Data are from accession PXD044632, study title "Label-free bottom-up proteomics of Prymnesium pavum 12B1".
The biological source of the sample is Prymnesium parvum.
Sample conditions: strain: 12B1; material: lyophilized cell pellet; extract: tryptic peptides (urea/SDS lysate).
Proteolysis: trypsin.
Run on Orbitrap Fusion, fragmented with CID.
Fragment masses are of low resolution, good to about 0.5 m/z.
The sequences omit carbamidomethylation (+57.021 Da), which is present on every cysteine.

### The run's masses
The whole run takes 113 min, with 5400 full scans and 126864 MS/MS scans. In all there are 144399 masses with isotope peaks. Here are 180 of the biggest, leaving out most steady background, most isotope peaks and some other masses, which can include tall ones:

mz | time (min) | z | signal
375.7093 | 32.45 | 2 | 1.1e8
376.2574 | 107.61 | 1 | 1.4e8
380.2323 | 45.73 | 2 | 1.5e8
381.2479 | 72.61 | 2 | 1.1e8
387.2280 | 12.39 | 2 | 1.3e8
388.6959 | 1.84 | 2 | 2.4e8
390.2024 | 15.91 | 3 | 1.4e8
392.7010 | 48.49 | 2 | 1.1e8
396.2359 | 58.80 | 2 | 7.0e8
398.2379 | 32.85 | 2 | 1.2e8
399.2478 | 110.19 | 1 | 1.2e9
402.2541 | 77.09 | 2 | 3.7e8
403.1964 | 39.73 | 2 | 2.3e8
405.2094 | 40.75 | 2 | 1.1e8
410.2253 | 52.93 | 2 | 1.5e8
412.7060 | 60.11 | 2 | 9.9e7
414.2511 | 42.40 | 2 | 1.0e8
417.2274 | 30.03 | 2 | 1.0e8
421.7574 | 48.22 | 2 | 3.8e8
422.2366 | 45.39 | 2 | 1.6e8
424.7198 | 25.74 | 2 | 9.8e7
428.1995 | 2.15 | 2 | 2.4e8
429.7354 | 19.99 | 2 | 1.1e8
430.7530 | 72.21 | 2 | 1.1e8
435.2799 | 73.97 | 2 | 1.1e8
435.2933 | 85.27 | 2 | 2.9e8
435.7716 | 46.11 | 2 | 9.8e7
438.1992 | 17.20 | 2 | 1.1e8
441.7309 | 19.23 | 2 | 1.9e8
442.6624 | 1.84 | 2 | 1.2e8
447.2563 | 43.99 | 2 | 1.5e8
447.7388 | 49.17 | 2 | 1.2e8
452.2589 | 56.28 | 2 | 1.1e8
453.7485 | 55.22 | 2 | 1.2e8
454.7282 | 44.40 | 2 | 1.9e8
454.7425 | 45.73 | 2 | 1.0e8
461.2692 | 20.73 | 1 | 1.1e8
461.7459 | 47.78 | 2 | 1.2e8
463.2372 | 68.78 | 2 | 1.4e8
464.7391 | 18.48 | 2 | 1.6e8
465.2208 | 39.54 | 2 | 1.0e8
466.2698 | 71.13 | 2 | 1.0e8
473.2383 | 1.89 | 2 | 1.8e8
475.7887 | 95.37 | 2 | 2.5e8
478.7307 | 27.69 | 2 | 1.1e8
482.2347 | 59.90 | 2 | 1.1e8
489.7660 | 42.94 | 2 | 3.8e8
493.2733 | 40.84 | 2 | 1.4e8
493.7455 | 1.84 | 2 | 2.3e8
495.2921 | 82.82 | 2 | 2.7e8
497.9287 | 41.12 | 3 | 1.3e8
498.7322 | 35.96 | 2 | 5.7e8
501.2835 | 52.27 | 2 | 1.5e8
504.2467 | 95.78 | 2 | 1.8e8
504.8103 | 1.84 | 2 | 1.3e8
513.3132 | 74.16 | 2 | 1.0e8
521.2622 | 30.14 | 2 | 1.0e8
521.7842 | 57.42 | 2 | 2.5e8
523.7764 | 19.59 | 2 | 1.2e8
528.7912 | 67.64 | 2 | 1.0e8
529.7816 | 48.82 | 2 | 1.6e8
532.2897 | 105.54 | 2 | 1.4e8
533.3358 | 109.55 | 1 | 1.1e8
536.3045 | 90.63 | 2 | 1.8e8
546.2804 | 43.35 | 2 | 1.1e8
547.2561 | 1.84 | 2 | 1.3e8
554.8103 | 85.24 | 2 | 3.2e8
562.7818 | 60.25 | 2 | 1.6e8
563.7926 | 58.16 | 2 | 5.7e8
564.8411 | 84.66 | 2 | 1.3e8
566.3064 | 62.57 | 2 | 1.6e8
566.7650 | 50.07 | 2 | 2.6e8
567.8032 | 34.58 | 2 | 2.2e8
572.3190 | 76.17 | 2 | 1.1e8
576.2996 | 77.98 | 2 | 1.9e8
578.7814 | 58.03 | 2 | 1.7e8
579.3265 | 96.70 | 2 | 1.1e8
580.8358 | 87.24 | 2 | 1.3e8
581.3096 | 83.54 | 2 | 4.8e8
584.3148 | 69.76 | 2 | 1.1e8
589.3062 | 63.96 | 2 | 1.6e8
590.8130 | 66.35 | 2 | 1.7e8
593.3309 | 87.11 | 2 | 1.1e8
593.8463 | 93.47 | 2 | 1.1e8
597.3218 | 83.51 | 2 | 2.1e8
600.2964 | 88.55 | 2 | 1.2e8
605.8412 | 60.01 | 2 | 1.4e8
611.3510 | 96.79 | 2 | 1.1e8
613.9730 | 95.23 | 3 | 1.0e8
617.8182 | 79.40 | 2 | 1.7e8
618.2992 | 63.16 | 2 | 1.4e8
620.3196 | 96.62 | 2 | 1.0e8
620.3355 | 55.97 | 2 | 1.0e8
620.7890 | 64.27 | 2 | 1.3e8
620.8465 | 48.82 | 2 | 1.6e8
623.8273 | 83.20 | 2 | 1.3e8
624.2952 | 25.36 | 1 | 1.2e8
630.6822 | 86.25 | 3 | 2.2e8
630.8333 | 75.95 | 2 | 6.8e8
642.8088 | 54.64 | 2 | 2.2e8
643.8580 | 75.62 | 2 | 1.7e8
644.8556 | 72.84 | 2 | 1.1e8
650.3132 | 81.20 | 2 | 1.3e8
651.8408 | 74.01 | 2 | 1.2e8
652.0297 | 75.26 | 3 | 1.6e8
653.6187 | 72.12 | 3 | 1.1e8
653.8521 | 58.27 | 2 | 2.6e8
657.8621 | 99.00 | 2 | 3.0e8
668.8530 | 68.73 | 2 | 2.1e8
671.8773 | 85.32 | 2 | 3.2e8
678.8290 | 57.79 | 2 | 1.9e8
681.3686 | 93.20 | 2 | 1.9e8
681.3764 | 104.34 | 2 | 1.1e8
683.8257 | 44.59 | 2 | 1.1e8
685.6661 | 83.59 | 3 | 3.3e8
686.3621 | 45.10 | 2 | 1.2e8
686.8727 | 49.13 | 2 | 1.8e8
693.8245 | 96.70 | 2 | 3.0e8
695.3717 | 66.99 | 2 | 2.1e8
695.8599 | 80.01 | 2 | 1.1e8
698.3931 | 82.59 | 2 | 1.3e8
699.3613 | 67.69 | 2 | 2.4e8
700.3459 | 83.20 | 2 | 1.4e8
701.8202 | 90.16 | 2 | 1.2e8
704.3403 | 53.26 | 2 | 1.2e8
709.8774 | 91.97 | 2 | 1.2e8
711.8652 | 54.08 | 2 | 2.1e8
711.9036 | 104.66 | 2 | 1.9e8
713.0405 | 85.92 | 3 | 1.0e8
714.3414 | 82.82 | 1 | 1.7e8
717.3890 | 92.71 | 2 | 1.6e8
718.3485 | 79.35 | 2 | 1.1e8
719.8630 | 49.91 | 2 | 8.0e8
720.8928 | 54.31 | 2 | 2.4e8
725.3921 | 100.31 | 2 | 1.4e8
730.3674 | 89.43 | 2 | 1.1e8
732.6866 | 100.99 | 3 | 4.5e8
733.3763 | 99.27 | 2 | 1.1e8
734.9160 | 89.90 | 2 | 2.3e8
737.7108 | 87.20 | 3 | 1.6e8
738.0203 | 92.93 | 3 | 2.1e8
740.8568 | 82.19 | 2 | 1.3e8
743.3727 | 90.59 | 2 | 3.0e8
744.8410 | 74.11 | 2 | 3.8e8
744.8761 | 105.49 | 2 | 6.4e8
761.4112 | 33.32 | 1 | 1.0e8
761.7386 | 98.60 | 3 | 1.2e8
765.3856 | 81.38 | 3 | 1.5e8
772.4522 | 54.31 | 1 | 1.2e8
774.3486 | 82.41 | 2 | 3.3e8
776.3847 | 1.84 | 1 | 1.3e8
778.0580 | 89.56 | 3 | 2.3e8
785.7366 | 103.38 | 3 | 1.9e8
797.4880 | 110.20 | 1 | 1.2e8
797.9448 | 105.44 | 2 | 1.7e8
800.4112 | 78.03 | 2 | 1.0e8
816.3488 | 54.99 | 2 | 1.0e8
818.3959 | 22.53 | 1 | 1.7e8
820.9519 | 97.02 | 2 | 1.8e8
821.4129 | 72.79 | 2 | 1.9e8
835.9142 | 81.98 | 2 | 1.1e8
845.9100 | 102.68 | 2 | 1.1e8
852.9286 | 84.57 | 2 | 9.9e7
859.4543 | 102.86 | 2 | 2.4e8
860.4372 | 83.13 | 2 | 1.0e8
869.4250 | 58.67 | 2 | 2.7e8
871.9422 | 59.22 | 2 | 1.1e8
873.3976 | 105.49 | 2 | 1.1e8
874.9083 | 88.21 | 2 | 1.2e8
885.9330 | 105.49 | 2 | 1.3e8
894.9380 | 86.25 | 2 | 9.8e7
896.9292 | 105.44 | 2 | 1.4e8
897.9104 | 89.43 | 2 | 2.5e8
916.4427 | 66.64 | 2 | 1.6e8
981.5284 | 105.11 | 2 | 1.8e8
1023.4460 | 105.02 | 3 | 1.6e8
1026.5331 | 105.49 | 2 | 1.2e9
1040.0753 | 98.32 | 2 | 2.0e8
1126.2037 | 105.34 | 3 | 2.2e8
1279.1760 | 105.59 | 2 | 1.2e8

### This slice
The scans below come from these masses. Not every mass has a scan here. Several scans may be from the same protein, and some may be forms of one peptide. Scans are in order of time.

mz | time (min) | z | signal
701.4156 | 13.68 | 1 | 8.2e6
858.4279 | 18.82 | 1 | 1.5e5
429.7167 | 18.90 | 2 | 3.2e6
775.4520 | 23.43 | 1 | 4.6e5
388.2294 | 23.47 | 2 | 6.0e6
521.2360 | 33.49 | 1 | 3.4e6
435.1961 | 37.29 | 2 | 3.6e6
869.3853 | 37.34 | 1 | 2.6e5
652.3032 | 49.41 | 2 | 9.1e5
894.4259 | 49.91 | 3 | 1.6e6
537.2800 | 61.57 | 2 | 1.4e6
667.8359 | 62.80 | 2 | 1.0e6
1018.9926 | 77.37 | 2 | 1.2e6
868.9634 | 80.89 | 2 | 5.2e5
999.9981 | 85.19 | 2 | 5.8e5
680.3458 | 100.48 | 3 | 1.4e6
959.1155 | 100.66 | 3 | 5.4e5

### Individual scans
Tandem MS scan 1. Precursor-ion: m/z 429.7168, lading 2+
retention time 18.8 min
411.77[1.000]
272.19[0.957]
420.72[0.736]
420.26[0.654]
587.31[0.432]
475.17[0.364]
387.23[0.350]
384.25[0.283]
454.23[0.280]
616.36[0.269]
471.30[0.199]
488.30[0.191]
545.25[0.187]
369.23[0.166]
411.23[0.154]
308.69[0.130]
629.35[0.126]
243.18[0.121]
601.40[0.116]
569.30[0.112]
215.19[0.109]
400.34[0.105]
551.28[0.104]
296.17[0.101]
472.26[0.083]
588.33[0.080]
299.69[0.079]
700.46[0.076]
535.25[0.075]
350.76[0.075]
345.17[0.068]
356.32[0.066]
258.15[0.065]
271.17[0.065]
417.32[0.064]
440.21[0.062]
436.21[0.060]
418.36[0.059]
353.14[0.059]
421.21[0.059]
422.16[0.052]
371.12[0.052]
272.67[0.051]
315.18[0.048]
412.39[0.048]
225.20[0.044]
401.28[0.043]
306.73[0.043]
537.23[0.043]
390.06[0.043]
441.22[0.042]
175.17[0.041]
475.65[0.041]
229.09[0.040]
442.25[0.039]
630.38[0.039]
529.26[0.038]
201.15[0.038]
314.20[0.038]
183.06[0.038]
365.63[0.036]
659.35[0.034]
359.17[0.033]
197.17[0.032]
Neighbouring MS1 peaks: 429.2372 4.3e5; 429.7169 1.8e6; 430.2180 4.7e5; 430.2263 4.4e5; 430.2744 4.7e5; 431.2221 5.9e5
Assigned peaks: 175.17 = y1; 215.19 = a2; 225.20 = b2-H2O; 243.18 = b2; 272.19 = y2; 296.17 = b3-H2O; 308.69 = y6^2; 314.20 = b3; 353.14 = b4-H2O; 369.23 = y3-H2O; 387.23 = y3; 420.72 = prec-H2O^2; 454.23 = b5-H2O; 471.30 = y4-NH3; 488.30 = y4; 545.25 = y5; 569.30 = b6-H2O; 587.31 = b6; 588.33 = b6 isotope; 616.36 = y6
ID: EIAGTDPR - very strong
Protein: Glycosyl transferase family 1 domain-containing protein (AB1Y20_005639, A0AB34J6M2)

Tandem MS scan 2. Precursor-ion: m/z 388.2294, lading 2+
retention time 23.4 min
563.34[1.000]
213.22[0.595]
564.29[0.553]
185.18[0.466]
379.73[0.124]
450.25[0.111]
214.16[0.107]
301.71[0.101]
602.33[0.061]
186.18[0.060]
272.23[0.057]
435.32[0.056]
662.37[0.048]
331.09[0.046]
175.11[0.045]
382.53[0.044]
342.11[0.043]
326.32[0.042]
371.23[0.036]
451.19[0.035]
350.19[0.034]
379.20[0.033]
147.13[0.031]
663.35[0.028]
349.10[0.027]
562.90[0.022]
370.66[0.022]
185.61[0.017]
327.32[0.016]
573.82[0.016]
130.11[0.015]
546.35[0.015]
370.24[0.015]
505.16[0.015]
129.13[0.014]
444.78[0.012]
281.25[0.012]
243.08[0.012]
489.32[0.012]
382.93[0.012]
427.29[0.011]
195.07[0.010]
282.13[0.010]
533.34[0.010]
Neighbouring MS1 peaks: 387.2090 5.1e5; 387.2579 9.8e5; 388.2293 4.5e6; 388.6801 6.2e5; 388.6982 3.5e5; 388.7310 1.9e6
Assigned peaks: 147.13 = y1; 185.18 = a2; 213.22 = b2; 326.32 = b3; 331.09 = y3-H2O; 349.10 = y3; 379.20 = prec-H2O^2; 450.25 = y4; 451.19 = y4 isotope; 563.34 = y5; 662.37 = y6
ID: IVITSDK - very strong
Protein: Glycosyl transferase family 1 domain-containing protein (AB1Y20_005639, A0AB34J6M2)

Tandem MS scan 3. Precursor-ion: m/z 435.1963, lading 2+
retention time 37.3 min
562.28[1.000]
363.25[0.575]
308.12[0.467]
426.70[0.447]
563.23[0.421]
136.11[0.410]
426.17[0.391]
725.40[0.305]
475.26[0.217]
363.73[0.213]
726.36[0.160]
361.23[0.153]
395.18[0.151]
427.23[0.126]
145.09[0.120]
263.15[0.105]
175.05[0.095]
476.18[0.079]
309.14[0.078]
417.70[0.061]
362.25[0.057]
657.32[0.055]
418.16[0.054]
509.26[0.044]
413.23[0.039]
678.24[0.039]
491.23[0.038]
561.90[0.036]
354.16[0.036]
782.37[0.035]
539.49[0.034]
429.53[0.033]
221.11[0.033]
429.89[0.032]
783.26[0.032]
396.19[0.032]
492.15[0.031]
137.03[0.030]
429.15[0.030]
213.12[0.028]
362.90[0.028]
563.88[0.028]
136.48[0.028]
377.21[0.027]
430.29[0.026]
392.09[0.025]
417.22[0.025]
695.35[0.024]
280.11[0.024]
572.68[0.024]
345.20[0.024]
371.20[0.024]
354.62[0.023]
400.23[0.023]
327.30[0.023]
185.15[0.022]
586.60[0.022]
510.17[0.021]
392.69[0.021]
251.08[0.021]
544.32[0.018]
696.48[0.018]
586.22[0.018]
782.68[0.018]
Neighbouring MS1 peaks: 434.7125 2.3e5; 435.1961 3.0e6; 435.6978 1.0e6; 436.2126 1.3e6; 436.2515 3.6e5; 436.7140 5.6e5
Assigned peaks: 136.11 = Imm-Y; 145.09 = b2; 175.05 = y1; 280.11 = a3; 308.12 = b3; 361.23 = y2; 363.25 = y5^2; 377.21 = b4-H2O; 395.18 = b4; 396.19 = b4 isotope; 426.17 = prec-H2O^2; 475.26 = y3; 476.18 = y3 isotope; 491.23 = b5-H2O; 509.26 = b5; 544.32 = y4-H2O; 562.28 = y4; 563.23 = y4 isotope; 678.24 = b6-NH3; 695.35 = b6; 725.40 = y5; 726.36 = y5 isotope; 782.37 = y6
ID: SGYSNWR - very strong
Protein: Glycosyl transferase family 1 domain-containing protein (AB1Y20_005639, A0AB34J6M2)

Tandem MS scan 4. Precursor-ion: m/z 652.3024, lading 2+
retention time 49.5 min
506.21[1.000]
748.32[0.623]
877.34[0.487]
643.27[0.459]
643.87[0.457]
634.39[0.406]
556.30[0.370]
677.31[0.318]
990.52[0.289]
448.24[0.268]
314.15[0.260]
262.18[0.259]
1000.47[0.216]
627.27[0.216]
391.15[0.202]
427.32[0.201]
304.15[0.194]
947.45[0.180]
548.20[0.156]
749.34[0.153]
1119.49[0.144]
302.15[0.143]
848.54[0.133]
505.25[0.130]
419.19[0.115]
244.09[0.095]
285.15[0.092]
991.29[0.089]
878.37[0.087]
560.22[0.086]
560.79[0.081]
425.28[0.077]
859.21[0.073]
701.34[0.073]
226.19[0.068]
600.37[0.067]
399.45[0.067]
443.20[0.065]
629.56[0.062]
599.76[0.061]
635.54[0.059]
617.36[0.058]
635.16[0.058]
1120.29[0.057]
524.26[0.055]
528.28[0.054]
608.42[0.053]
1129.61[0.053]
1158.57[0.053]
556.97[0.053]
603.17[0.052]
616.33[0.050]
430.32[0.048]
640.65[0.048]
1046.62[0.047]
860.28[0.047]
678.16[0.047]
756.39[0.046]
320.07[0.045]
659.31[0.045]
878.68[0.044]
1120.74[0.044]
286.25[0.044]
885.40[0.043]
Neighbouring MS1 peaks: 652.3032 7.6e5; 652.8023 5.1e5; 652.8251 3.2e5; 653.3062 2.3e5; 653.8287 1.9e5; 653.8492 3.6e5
Assigned peaks: 304.15 = y2; 314.15 = b3; 419.19 = y3; 427.32 = b4; 528.28 = a5; 548.20 = y4; 556.30 = b5; 560.22 = y9^2; 627.27 = b6; 643.27 = prec-H2O^2; 659.31 = y5-H2O; 677.31 = y5; 678.16 = y5 isotope; 748.32 = y6; 749.34 = y6 isotope; 756.39 = b7; 877.34 = y7; 878.37 = y7 isotope; 885.40 = b8; 990.52 = y8; 1000.47 = b9; 1119.49 = y9; 1129.61 = b10
ID: LAELEAEEDER - very strong
Protein: OBG-type G domain-containing protein (AB1Y20_019055, A0AB34JU22)

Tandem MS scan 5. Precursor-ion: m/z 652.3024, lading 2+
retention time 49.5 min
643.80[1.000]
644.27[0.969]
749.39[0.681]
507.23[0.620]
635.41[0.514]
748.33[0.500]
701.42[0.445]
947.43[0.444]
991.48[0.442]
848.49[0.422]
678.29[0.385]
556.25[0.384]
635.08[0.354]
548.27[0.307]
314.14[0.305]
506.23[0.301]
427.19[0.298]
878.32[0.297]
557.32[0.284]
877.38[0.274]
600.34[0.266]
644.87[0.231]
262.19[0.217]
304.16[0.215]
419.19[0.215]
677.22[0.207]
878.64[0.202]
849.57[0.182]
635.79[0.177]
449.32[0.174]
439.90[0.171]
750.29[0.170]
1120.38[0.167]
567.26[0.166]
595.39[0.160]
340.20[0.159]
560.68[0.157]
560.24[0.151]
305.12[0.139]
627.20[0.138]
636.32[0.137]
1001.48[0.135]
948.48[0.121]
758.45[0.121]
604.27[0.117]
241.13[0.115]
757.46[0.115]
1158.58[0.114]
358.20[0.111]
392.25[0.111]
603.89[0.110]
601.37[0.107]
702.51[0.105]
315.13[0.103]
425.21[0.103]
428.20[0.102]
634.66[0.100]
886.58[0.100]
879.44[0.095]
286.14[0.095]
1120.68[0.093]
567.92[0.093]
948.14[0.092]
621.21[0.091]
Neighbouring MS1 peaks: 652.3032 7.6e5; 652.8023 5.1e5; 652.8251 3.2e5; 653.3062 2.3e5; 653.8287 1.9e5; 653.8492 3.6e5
Same precursor as scan 4 and at about the same time. Shared peaks include scan 4's b6, y2, y3, y4, y5, y6, y7 and y9^2.
Assigned peaks: 286.14 = a3 or y2-H2O; 304.16 = y2; 314.14 = b3; 419.19 = y3; 427.19 = b4; 428.20 = b4 isotope; 548.27 = y4; 556.25 = b5; 560.24 = y9^2; 627.20 = b6; 644.27 = prec-NH3^2; 677.22 = y5; 748.33 = y6; 877.38 = y7
ID: LAELEAEEDER - very strong
Protein: OBG-type G domain-containing protein (AB1Y20_019055, A0AB34JU22)

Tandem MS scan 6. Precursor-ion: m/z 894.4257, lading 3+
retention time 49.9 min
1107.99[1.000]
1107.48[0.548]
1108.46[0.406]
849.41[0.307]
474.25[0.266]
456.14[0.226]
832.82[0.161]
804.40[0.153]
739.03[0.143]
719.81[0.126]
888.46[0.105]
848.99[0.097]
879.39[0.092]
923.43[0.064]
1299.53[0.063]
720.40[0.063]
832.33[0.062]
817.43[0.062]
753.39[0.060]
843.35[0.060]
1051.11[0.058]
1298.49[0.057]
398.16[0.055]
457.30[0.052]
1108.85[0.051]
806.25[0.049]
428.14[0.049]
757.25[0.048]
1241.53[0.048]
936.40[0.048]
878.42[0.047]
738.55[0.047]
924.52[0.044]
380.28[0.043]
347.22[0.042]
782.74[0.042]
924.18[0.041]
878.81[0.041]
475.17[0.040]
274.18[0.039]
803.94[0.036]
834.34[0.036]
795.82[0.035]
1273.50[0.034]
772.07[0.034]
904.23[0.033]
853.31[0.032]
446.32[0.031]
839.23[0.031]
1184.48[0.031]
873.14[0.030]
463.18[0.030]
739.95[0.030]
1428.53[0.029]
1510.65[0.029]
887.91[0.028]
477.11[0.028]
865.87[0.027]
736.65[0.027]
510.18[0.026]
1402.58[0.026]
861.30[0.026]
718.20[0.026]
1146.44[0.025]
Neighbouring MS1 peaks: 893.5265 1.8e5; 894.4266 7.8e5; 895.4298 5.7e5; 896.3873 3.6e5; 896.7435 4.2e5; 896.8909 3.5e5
Assigned peaks: 888.46 = y8
ID: YMASSFKDSRNAAGGTFGTFGHTLR selected as M+2 - weak
Protein: non-specific serine/threonine protein kinase (AB1Y20_019120, A0AB34JT78), if the peptide is right

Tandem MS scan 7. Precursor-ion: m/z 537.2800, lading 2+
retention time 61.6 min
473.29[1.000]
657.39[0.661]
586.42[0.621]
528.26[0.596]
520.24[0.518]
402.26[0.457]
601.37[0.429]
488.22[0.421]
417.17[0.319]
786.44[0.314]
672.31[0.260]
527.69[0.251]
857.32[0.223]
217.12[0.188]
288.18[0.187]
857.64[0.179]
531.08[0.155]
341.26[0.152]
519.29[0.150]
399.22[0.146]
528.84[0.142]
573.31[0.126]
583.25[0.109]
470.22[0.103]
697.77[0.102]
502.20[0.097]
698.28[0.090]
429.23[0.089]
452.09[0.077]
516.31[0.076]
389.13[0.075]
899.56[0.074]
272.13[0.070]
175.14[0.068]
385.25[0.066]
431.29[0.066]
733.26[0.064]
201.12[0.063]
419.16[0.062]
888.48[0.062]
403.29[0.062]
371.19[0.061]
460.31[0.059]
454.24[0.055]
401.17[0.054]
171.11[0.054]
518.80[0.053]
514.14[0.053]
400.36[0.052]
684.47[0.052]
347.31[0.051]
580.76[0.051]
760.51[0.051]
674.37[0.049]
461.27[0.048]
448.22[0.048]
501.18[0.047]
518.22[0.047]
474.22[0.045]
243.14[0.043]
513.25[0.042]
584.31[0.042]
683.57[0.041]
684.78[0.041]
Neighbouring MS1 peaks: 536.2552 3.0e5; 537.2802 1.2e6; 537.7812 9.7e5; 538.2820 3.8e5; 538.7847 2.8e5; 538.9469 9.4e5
Assigned peaks: 175.14 = y1; 217.12 = b2; 288.18 = y2 or b3; 389.13 = a4; 399.22 = b4-H2O; 400.36 = b4-H2O isotope; 402.26 = y3; 403.29 = y3 isotope; 417.17 = b4; 429.23 = y8^2; 470.22 = b5-H2O; 473.29 = y4; 474.22 = y4 isotope; 488.22 = b5; 528.26 = prec-H2O^2; 573.31 = a6; 583.25 = b6-H2O; 584.31 = b6-H2O isotope; 586.42 = y5; 601.37 = b6; 657.39 = y6; 672.31 = b7; 786.44 = y7; 857.64 = y8; 899.56 = b9
ID: TDAEALANLR - very strong
Protein: OBG-type G domain-containing protein (AB1Y20_019055, A0AB34JU22)

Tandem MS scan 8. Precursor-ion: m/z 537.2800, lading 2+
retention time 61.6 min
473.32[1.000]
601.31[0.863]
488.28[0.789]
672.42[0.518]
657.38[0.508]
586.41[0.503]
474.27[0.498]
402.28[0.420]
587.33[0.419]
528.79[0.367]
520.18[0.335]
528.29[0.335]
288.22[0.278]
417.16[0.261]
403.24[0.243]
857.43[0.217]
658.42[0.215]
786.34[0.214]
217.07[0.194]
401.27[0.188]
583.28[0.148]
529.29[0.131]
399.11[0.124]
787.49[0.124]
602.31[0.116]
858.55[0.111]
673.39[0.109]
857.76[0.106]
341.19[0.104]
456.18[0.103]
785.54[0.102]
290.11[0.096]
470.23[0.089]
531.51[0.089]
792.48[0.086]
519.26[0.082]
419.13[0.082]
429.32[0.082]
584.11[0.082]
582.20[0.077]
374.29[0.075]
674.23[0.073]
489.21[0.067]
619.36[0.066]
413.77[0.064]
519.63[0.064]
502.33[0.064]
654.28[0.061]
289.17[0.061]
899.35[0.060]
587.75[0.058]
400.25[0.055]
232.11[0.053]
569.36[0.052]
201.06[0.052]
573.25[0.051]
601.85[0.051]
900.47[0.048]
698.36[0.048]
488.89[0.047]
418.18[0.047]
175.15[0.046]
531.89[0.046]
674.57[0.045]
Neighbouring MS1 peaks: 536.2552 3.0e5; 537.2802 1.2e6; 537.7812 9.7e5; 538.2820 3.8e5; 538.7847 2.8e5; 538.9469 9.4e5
Same precursor as scan 7 and at about the same time. Recurring here: that scan's b9, y1, y3, y4, y5, y6, y8 and y8^2.
Assigned peaks: 175.15 = y1; 217.07 = b2; 288.22 = y2 or b3; 399.11 = b4-H2O; 402.28 = y3; 417.16 = b4; 418.18 = b4 isotope; 429.32 = y8^2; 456.18 = y4-NH3; 470.23 = b5-H2O; 473.32 = y4; 488.28 = b5; 528.29 = prec-H2O^2; 569.36 = y5-NH3; 583.28 = b6-H2O; 586.41 = y5; 601.31 = b6; 654.28 = b7-H2O; 657.38 = y6; 658.42 = y6 isotope; 672.42 = b7; 673.39 = b7 isotope; 786.34 = b8; 787.49 = b8 isotope; 857.43 = y8; 899.35 = b9
ID: TDAEALANLR - very strong
Protein: OBG-type G domain-containing protein (AB1Y20_019055, A0AB34JU22)

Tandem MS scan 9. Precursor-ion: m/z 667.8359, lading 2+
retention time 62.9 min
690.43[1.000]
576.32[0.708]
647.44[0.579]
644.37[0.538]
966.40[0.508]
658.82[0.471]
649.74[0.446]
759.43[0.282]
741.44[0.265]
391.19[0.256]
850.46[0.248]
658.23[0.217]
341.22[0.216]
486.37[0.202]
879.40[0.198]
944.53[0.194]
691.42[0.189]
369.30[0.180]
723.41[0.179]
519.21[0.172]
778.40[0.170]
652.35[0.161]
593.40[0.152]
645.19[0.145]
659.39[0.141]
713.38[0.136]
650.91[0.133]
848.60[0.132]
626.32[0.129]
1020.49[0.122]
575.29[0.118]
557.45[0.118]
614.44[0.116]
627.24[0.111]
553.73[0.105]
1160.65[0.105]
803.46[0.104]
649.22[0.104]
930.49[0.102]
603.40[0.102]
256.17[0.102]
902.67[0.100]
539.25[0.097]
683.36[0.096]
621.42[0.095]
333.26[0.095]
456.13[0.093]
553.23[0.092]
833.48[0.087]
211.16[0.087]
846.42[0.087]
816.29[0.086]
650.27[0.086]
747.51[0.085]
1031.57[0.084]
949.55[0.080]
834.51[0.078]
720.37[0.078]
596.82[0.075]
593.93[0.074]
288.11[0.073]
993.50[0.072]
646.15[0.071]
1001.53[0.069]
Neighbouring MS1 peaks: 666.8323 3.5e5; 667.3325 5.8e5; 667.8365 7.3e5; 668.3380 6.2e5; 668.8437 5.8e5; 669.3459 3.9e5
Assigned peaks: 256.17 = b3; 341.22 = a4; 369.30 = b4; 391.19 = y3; 519.21 = y4; 539.25 = b6-H2O; 557.45 = b6; 576.32 = y5; 596.82 = y11^2; 647.44 = y6; 658.82 = prec-H2O^2; 741.44 = b8-H2O; 759.43 = b8; 778.40 = y7; 879.40 = y8; 944.53 = b10; 966.40 = y9; 1031.57 = b11; 1160.65 = b12
ID: AALLSTMAGQSER - very strong
Protein: 3-deoxy-7-phosphoheptulonate synthase (AB1Y20_003649, A0AB34J583)

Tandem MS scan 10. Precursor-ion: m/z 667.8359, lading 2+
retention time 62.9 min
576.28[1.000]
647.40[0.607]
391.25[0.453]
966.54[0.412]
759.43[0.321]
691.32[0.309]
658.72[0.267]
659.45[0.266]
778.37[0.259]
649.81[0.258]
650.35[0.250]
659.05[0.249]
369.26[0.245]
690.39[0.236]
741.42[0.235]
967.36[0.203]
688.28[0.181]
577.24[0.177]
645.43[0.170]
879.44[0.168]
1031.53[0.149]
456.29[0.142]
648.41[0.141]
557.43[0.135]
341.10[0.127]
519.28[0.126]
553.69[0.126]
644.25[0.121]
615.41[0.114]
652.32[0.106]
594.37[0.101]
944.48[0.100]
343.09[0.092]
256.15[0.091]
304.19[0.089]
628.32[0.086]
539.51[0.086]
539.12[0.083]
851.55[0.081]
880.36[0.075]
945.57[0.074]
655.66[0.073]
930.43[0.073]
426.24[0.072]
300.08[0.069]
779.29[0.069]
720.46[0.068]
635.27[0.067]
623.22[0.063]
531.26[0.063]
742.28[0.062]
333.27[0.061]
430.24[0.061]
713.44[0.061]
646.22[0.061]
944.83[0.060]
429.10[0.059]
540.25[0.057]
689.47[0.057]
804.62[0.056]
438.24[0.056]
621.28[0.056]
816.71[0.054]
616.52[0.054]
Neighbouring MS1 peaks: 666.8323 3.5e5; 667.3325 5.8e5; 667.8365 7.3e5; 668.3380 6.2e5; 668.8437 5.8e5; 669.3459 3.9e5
Same precursor as scan 9 and at about the same time. Recurring here: scan 9's b11, y3, y4, y5, y6, y7, y8 and y9.
Assigned peaks: 256.15 = b3; 304.19 = y2; 369.26 = b4; 391.25 = y3; 438.24 = b5-H2O; 456.29 = b5; 519.28 = y4; 557.43 = b6; 576.28 = y5; 577.24 = y5 isotope; 647.40 = y6; 648.41 = y6 isotope; 658.72 = prec-H2O^2; 688.28 = b7; 689.47 = b7 isotope; 741.42 = b8-H2O; 742.28 = b8-H2O isotope; 759.43 = b8; 778.37 = y7; 779.29 = y7 isotope; 879.44 = y8; 880.36 = y8 isotope; 944.48 = b10; 966.54 = y9; 967.36 = y9 isotope; 1031.53 = b11
ID: AALLSTMAGQSER - very strong
Protein: 3-deoxy-7-phosphoheptulonate synthase (AB1Y20_003649, A0AB34J583)

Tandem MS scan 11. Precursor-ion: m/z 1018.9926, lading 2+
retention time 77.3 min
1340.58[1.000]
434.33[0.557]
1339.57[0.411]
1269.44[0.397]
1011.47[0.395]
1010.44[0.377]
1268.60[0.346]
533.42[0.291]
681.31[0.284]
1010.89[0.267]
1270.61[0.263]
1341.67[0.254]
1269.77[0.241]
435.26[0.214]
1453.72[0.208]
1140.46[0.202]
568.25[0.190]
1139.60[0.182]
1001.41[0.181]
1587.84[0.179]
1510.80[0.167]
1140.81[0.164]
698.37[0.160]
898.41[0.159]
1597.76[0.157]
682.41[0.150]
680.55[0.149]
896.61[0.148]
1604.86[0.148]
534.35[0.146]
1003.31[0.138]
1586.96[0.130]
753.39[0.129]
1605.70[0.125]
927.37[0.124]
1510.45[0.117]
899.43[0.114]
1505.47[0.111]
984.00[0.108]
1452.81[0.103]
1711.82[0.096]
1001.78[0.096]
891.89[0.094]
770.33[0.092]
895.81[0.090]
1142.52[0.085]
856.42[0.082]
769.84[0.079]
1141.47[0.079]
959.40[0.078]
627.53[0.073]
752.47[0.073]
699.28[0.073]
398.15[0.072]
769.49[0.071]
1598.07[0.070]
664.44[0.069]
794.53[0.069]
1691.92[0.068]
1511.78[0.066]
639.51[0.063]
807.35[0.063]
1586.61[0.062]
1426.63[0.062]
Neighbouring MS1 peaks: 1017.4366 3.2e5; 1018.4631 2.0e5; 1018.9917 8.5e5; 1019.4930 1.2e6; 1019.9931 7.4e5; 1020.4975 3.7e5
Assigned peaks: 434.33 = y4; 435.26 = y4 isotope; 533.42 = y5; 568.25 = b7-NH3; 680.55 = y6 or b8-H2O; 681.31 = b8-NH3; 682.41 = b8-NH3 isotope; 698.37 = b8; 699.28 = b8 isotope; 752.47 = b9-NH3; 769.49 = b9; 794.53 = y7; 898.41 = b10; 899.43 = b10 isotope; 1139.60 = y10; 1142.52 = b12; 1268.60 = y11; 1339.57 = y12; 1340.58 = b14-NH3; 1341.67 = b14-NH3 isotope; 1452.81 = y13; 1586.61 = b16-NH3
ID: IAAANSGLAEEDTNFVSTAR - very strong
Protein: Major facilitator superfamily (MFS) profile domain-containing protein (AB1Y20_001173, A0AB34KAH5)

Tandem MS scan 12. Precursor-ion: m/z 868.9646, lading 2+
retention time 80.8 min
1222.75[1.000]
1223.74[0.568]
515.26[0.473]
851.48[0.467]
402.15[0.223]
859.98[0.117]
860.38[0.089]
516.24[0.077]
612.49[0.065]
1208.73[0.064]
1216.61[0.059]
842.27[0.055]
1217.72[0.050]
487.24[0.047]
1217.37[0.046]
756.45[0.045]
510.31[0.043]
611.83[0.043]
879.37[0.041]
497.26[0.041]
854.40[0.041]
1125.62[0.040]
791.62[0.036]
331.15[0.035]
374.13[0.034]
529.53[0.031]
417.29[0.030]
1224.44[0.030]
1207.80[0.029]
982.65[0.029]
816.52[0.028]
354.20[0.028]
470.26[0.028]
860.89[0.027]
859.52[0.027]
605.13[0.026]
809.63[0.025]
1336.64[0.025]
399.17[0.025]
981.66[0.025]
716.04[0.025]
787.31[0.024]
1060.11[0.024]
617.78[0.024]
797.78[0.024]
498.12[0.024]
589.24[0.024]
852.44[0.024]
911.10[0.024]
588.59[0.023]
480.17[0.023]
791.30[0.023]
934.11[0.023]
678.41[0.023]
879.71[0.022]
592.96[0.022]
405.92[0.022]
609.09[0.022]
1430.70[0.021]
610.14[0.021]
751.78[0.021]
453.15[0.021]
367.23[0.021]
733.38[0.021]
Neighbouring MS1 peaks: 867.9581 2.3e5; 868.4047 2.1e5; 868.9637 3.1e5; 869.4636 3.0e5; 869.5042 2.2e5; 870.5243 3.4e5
Assigned peaks: 331.15 = b3; 374.13 = a4; 402.15 = b4; 487.24 = a5; 497.26 = b5-H2O; 515.26 = b5; 516.24 = b5 isotope; 611.83 = y11^2; 859.98 = prec-H2O^2; 1125.62 = y10; 1208.73 = b12; 1222.75 = y11; 1223.74 = y11 isotope; 1336.64 = b13
ID: SDQAIPGSPQQVQLLR - very strong
Protein: Myb-like domain-containing protein (AB1Y20_009535, A0AB34K6S5)

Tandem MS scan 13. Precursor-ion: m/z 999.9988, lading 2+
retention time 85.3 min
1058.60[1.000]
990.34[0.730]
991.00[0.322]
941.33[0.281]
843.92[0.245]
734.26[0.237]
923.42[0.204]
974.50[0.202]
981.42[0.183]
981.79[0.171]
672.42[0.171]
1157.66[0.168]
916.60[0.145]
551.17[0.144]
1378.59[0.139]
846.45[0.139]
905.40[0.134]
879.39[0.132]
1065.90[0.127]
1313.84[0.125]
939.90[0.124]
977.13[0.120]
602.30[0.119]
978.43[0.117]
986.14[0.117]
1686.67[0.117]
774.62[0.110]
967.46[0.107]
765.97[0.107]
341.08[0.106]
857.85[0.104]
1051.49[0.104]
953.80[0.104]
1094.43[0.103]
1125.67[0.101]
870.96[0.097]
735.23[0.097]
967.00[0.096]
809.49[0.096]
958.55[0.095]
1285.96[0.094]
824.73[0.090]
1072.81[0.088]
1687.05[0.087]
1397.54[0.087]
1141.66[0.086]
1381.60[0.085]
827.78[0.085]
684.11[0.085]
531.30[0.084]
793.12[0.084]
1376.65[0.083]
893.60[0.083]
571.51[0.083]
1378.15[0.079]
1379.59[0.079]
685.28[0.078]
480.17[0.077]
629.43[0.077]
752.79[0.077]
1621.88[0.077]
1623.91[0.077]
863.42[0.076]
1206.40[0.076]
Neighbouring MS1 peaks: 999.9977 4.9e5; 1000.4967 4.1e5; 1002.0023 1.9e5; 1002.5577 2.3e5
Assigned peaks: 531.30 = y5; 843.92 = y16^2; 879.39 = y17^2; 923.42 = b10-H2O; 941.33 = b10; 991.00 = prec-H2O^2; 1058.60 = y10; 1125.67 = b12; 1157.66 = y11; 1686.67 = y16
ID: GAIAPDDTTVPSEDVLAATR - strong
Protein: non-specific serine/threonine protein kinase (AB1Y20_019120, A0AB34JT78)

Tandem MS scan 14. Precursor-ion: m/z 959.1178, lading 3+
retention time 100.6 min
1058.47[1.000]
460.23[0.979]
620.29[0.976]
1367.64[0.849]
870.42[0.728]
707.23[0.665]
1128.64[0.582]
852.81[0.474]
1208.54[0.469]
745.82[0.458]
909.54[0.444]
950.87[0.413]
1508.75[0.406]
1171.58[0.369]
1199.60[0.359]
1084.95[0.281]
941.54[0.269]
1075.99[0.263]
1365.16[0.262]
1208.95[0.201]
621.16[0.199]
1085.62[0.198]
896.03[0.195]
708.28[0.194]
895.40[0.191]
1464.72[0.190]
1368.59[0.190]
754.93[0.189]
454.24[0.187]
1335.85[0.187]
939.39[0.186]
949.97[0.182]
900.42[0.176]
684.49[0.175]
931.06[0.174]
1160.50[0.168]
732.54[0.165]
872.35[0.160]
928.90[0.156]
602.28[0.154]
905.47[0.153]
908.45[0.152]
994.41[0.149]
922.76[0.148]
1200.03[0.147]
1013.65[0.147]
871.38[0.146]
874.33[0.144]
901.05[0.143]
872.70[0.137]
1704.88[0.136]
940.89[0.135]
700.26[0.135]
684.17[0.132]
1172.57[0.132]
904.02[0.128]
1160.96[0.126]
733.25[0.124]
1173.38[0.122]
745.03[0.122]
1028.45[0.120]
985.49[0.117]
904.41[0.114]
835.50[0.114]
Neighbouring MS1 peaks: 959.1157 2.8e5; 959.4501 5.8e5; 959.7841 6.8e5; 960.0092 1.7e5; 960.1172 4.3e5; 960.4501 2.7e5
Assigned peaks: 460.23 = y4; 602.28 = y5-H2O; 620.29 = y5; 621.16 = y5 isotope; 684.49 = y12^2; 707.23 = y6; 708.28 = y6 isotope; 745.82 = b13-H2O^2; 754.93 = b13^2; 852.81 = b15^2; 870.42 = y7; 871.38 = y7 isotope; 900.42 = b8; 909.54 = b16^2; 939.39 = y8-H2O; 1013.65 = b9; 1058.47 = y9; 1084.95 = b19^2; 1128.64 = b20^2; 1160.50 = b10; 1171.58 = y10; 1172.57 = y10 isotope; 1199.60 = b21-H2O^2; 1208.54 = b21^2; 1365.16 = b24^2; 1367.64 = y12; 1368.59 = y12 isotope; 1508.75 = b13; 1704.88 = b15
ID: MVAQGYHILFCTSPVLTSYSCPSEK - strong
Protein: Glycosyl transferase family 1 domain-containing protein (AB1Y20_005639, A0AB34J6M2)

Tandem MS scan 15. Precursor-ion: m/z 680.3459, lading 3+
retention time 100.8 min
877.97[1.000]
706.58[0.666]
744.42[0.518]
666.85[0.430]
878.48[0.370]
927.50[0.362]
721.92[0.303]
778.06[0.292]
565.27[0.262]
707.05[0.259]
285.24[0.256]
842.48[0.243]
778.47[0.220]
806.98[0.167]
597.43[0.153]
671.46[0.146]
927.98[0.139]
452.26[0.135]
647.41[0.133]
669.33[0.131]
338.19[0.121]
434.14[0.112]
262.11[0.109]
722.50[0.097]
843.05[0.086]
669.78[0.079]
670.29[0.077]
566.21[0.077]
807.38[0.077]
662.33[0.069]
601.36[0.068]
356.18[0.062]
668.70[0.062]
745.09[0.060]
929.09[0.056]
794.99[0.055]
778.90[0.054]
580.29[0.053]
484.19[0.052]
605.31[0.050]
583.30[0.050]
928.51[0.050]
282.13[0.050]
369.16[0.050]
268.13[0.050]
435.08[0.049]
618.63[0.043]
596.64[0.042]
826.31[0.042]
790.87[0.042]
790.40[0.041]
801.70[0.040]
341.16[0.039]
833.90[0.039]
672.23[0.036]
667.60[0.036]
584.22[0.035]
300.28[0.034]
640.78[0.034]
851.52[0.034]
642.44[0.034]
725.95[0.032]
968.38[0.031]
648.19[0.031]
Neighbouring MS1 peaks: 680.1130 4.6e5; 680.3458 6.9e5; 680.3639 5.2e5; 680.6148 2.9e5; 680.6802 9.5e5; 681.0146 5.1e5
Assigned peaks: 285.24 = b3; 338.19 = y2; 356.18 = b4; 484.19 = b5; 597.43 = b6; 647.41 = y5; 721.92 = y12^2; 778.47 = y13^2; 851.52 = b16^2; 877.97 = y15^2; 927.50 = y16^2
ID: NAVAQLPDFSHVLPPDYR - very strong
Protein: Glycosyl transferase family 1 domain-containing protein (AB1Y20_005639, A0AB34J6M2)

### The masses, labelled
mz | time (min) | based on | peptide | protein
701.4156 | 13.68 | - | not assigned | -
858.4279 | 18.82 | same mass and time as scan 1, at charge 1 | EIAGTDPR | Glycosyl transferase family 1 domain-containing protein (A0AB34J6M2)
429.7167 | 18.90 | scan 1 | EIAGTDPR | Glycosyl transferase family 1 domain-containing protein (A0AB34J6M2)
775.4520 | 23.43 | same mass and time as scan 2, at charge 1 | IVITSDK | Glycosyl transferase family 1 domain-containing protein (A0AB34J6M2)
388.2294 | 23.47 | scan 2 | IVITSDK | Glycosyl transferase family 1 domain-containing protein (A0AB34J6M2)
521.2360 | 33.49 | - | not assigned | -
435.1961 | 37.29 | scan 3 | SGYSNWR | Glycosyl transferase family 1 domain-containing protein (A0AB34J6M2)
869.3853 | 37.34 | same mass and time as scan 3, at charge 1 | SGYSNWR | Glycosyl transferase family 1 domain-containing protein (A0AB34J6M2)
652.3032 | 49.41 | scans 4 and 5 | LAELEAEEDER | OBG-type G domain-containing protein (A0AB34JU22)
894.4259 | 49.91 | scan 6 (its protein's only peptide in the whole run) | YMASSFKDSRNAAGGTFGTFGHTLR selected as M+2 (only a guess) | non-specific serine/threonine protein kinase (A0AB34JT78), if the peptide is right (rests on one peptide)
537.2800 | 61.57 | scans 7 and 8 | TDAEALANLR | OBG-type G domain-containing protein (A0AB34JU22)
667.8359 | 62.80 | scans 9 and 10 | AALLSTMAGQSER | 3-deoxy-7-phosphoheptulonate synthase (A0AB34J583)
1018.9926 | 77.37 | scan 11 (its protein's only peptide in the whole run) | IAAANSGLAEEDTNFVSTAR | Major facilitator superfamily (MFS) profile domain-containing protein (A0AB34KAH5) (rests on one peptide)
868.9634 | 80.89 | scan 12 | SDQAIPGSPQQVQLLR | Myb-like domain-containing protein (A0AB34K6S5)
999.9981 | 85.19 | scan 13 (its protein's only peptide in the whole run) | GAIAPDDTTVPSEDVLAATR | non-specific serine/threonine protein kinase (A0AB34JT78) (rests on one peptide)
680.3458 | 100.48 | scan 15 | NAVAQLPDFSHVLPPDYR | Glycosyl transferase family 1 domain-containing protein (A0AB34J6M2)
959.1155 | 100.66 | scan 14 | MVAQGYHILFCTSPVLTSYSCPSEK | Glycosyl transferase family 1 domain-containing protein (A0AB34J6M2)

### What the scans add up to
- Scans 1, 2, 3, 14 and 15: 5 peptides of Glycosyl transferase family 1 domain-containing protein (AB1Y20_005639, A0AB34J6M2). These scans cover residues 289-296, 492-516, 532-538, 614-631 and 679-685 of its 704 residues.
- Scans 4, 5, 7 and 8: 2 peptides of OBG-type G domain-containing protein (AB1Y20_019055, A0AB34JU22). These scans cover residues 306-316 and 394-403 of its 512 residues.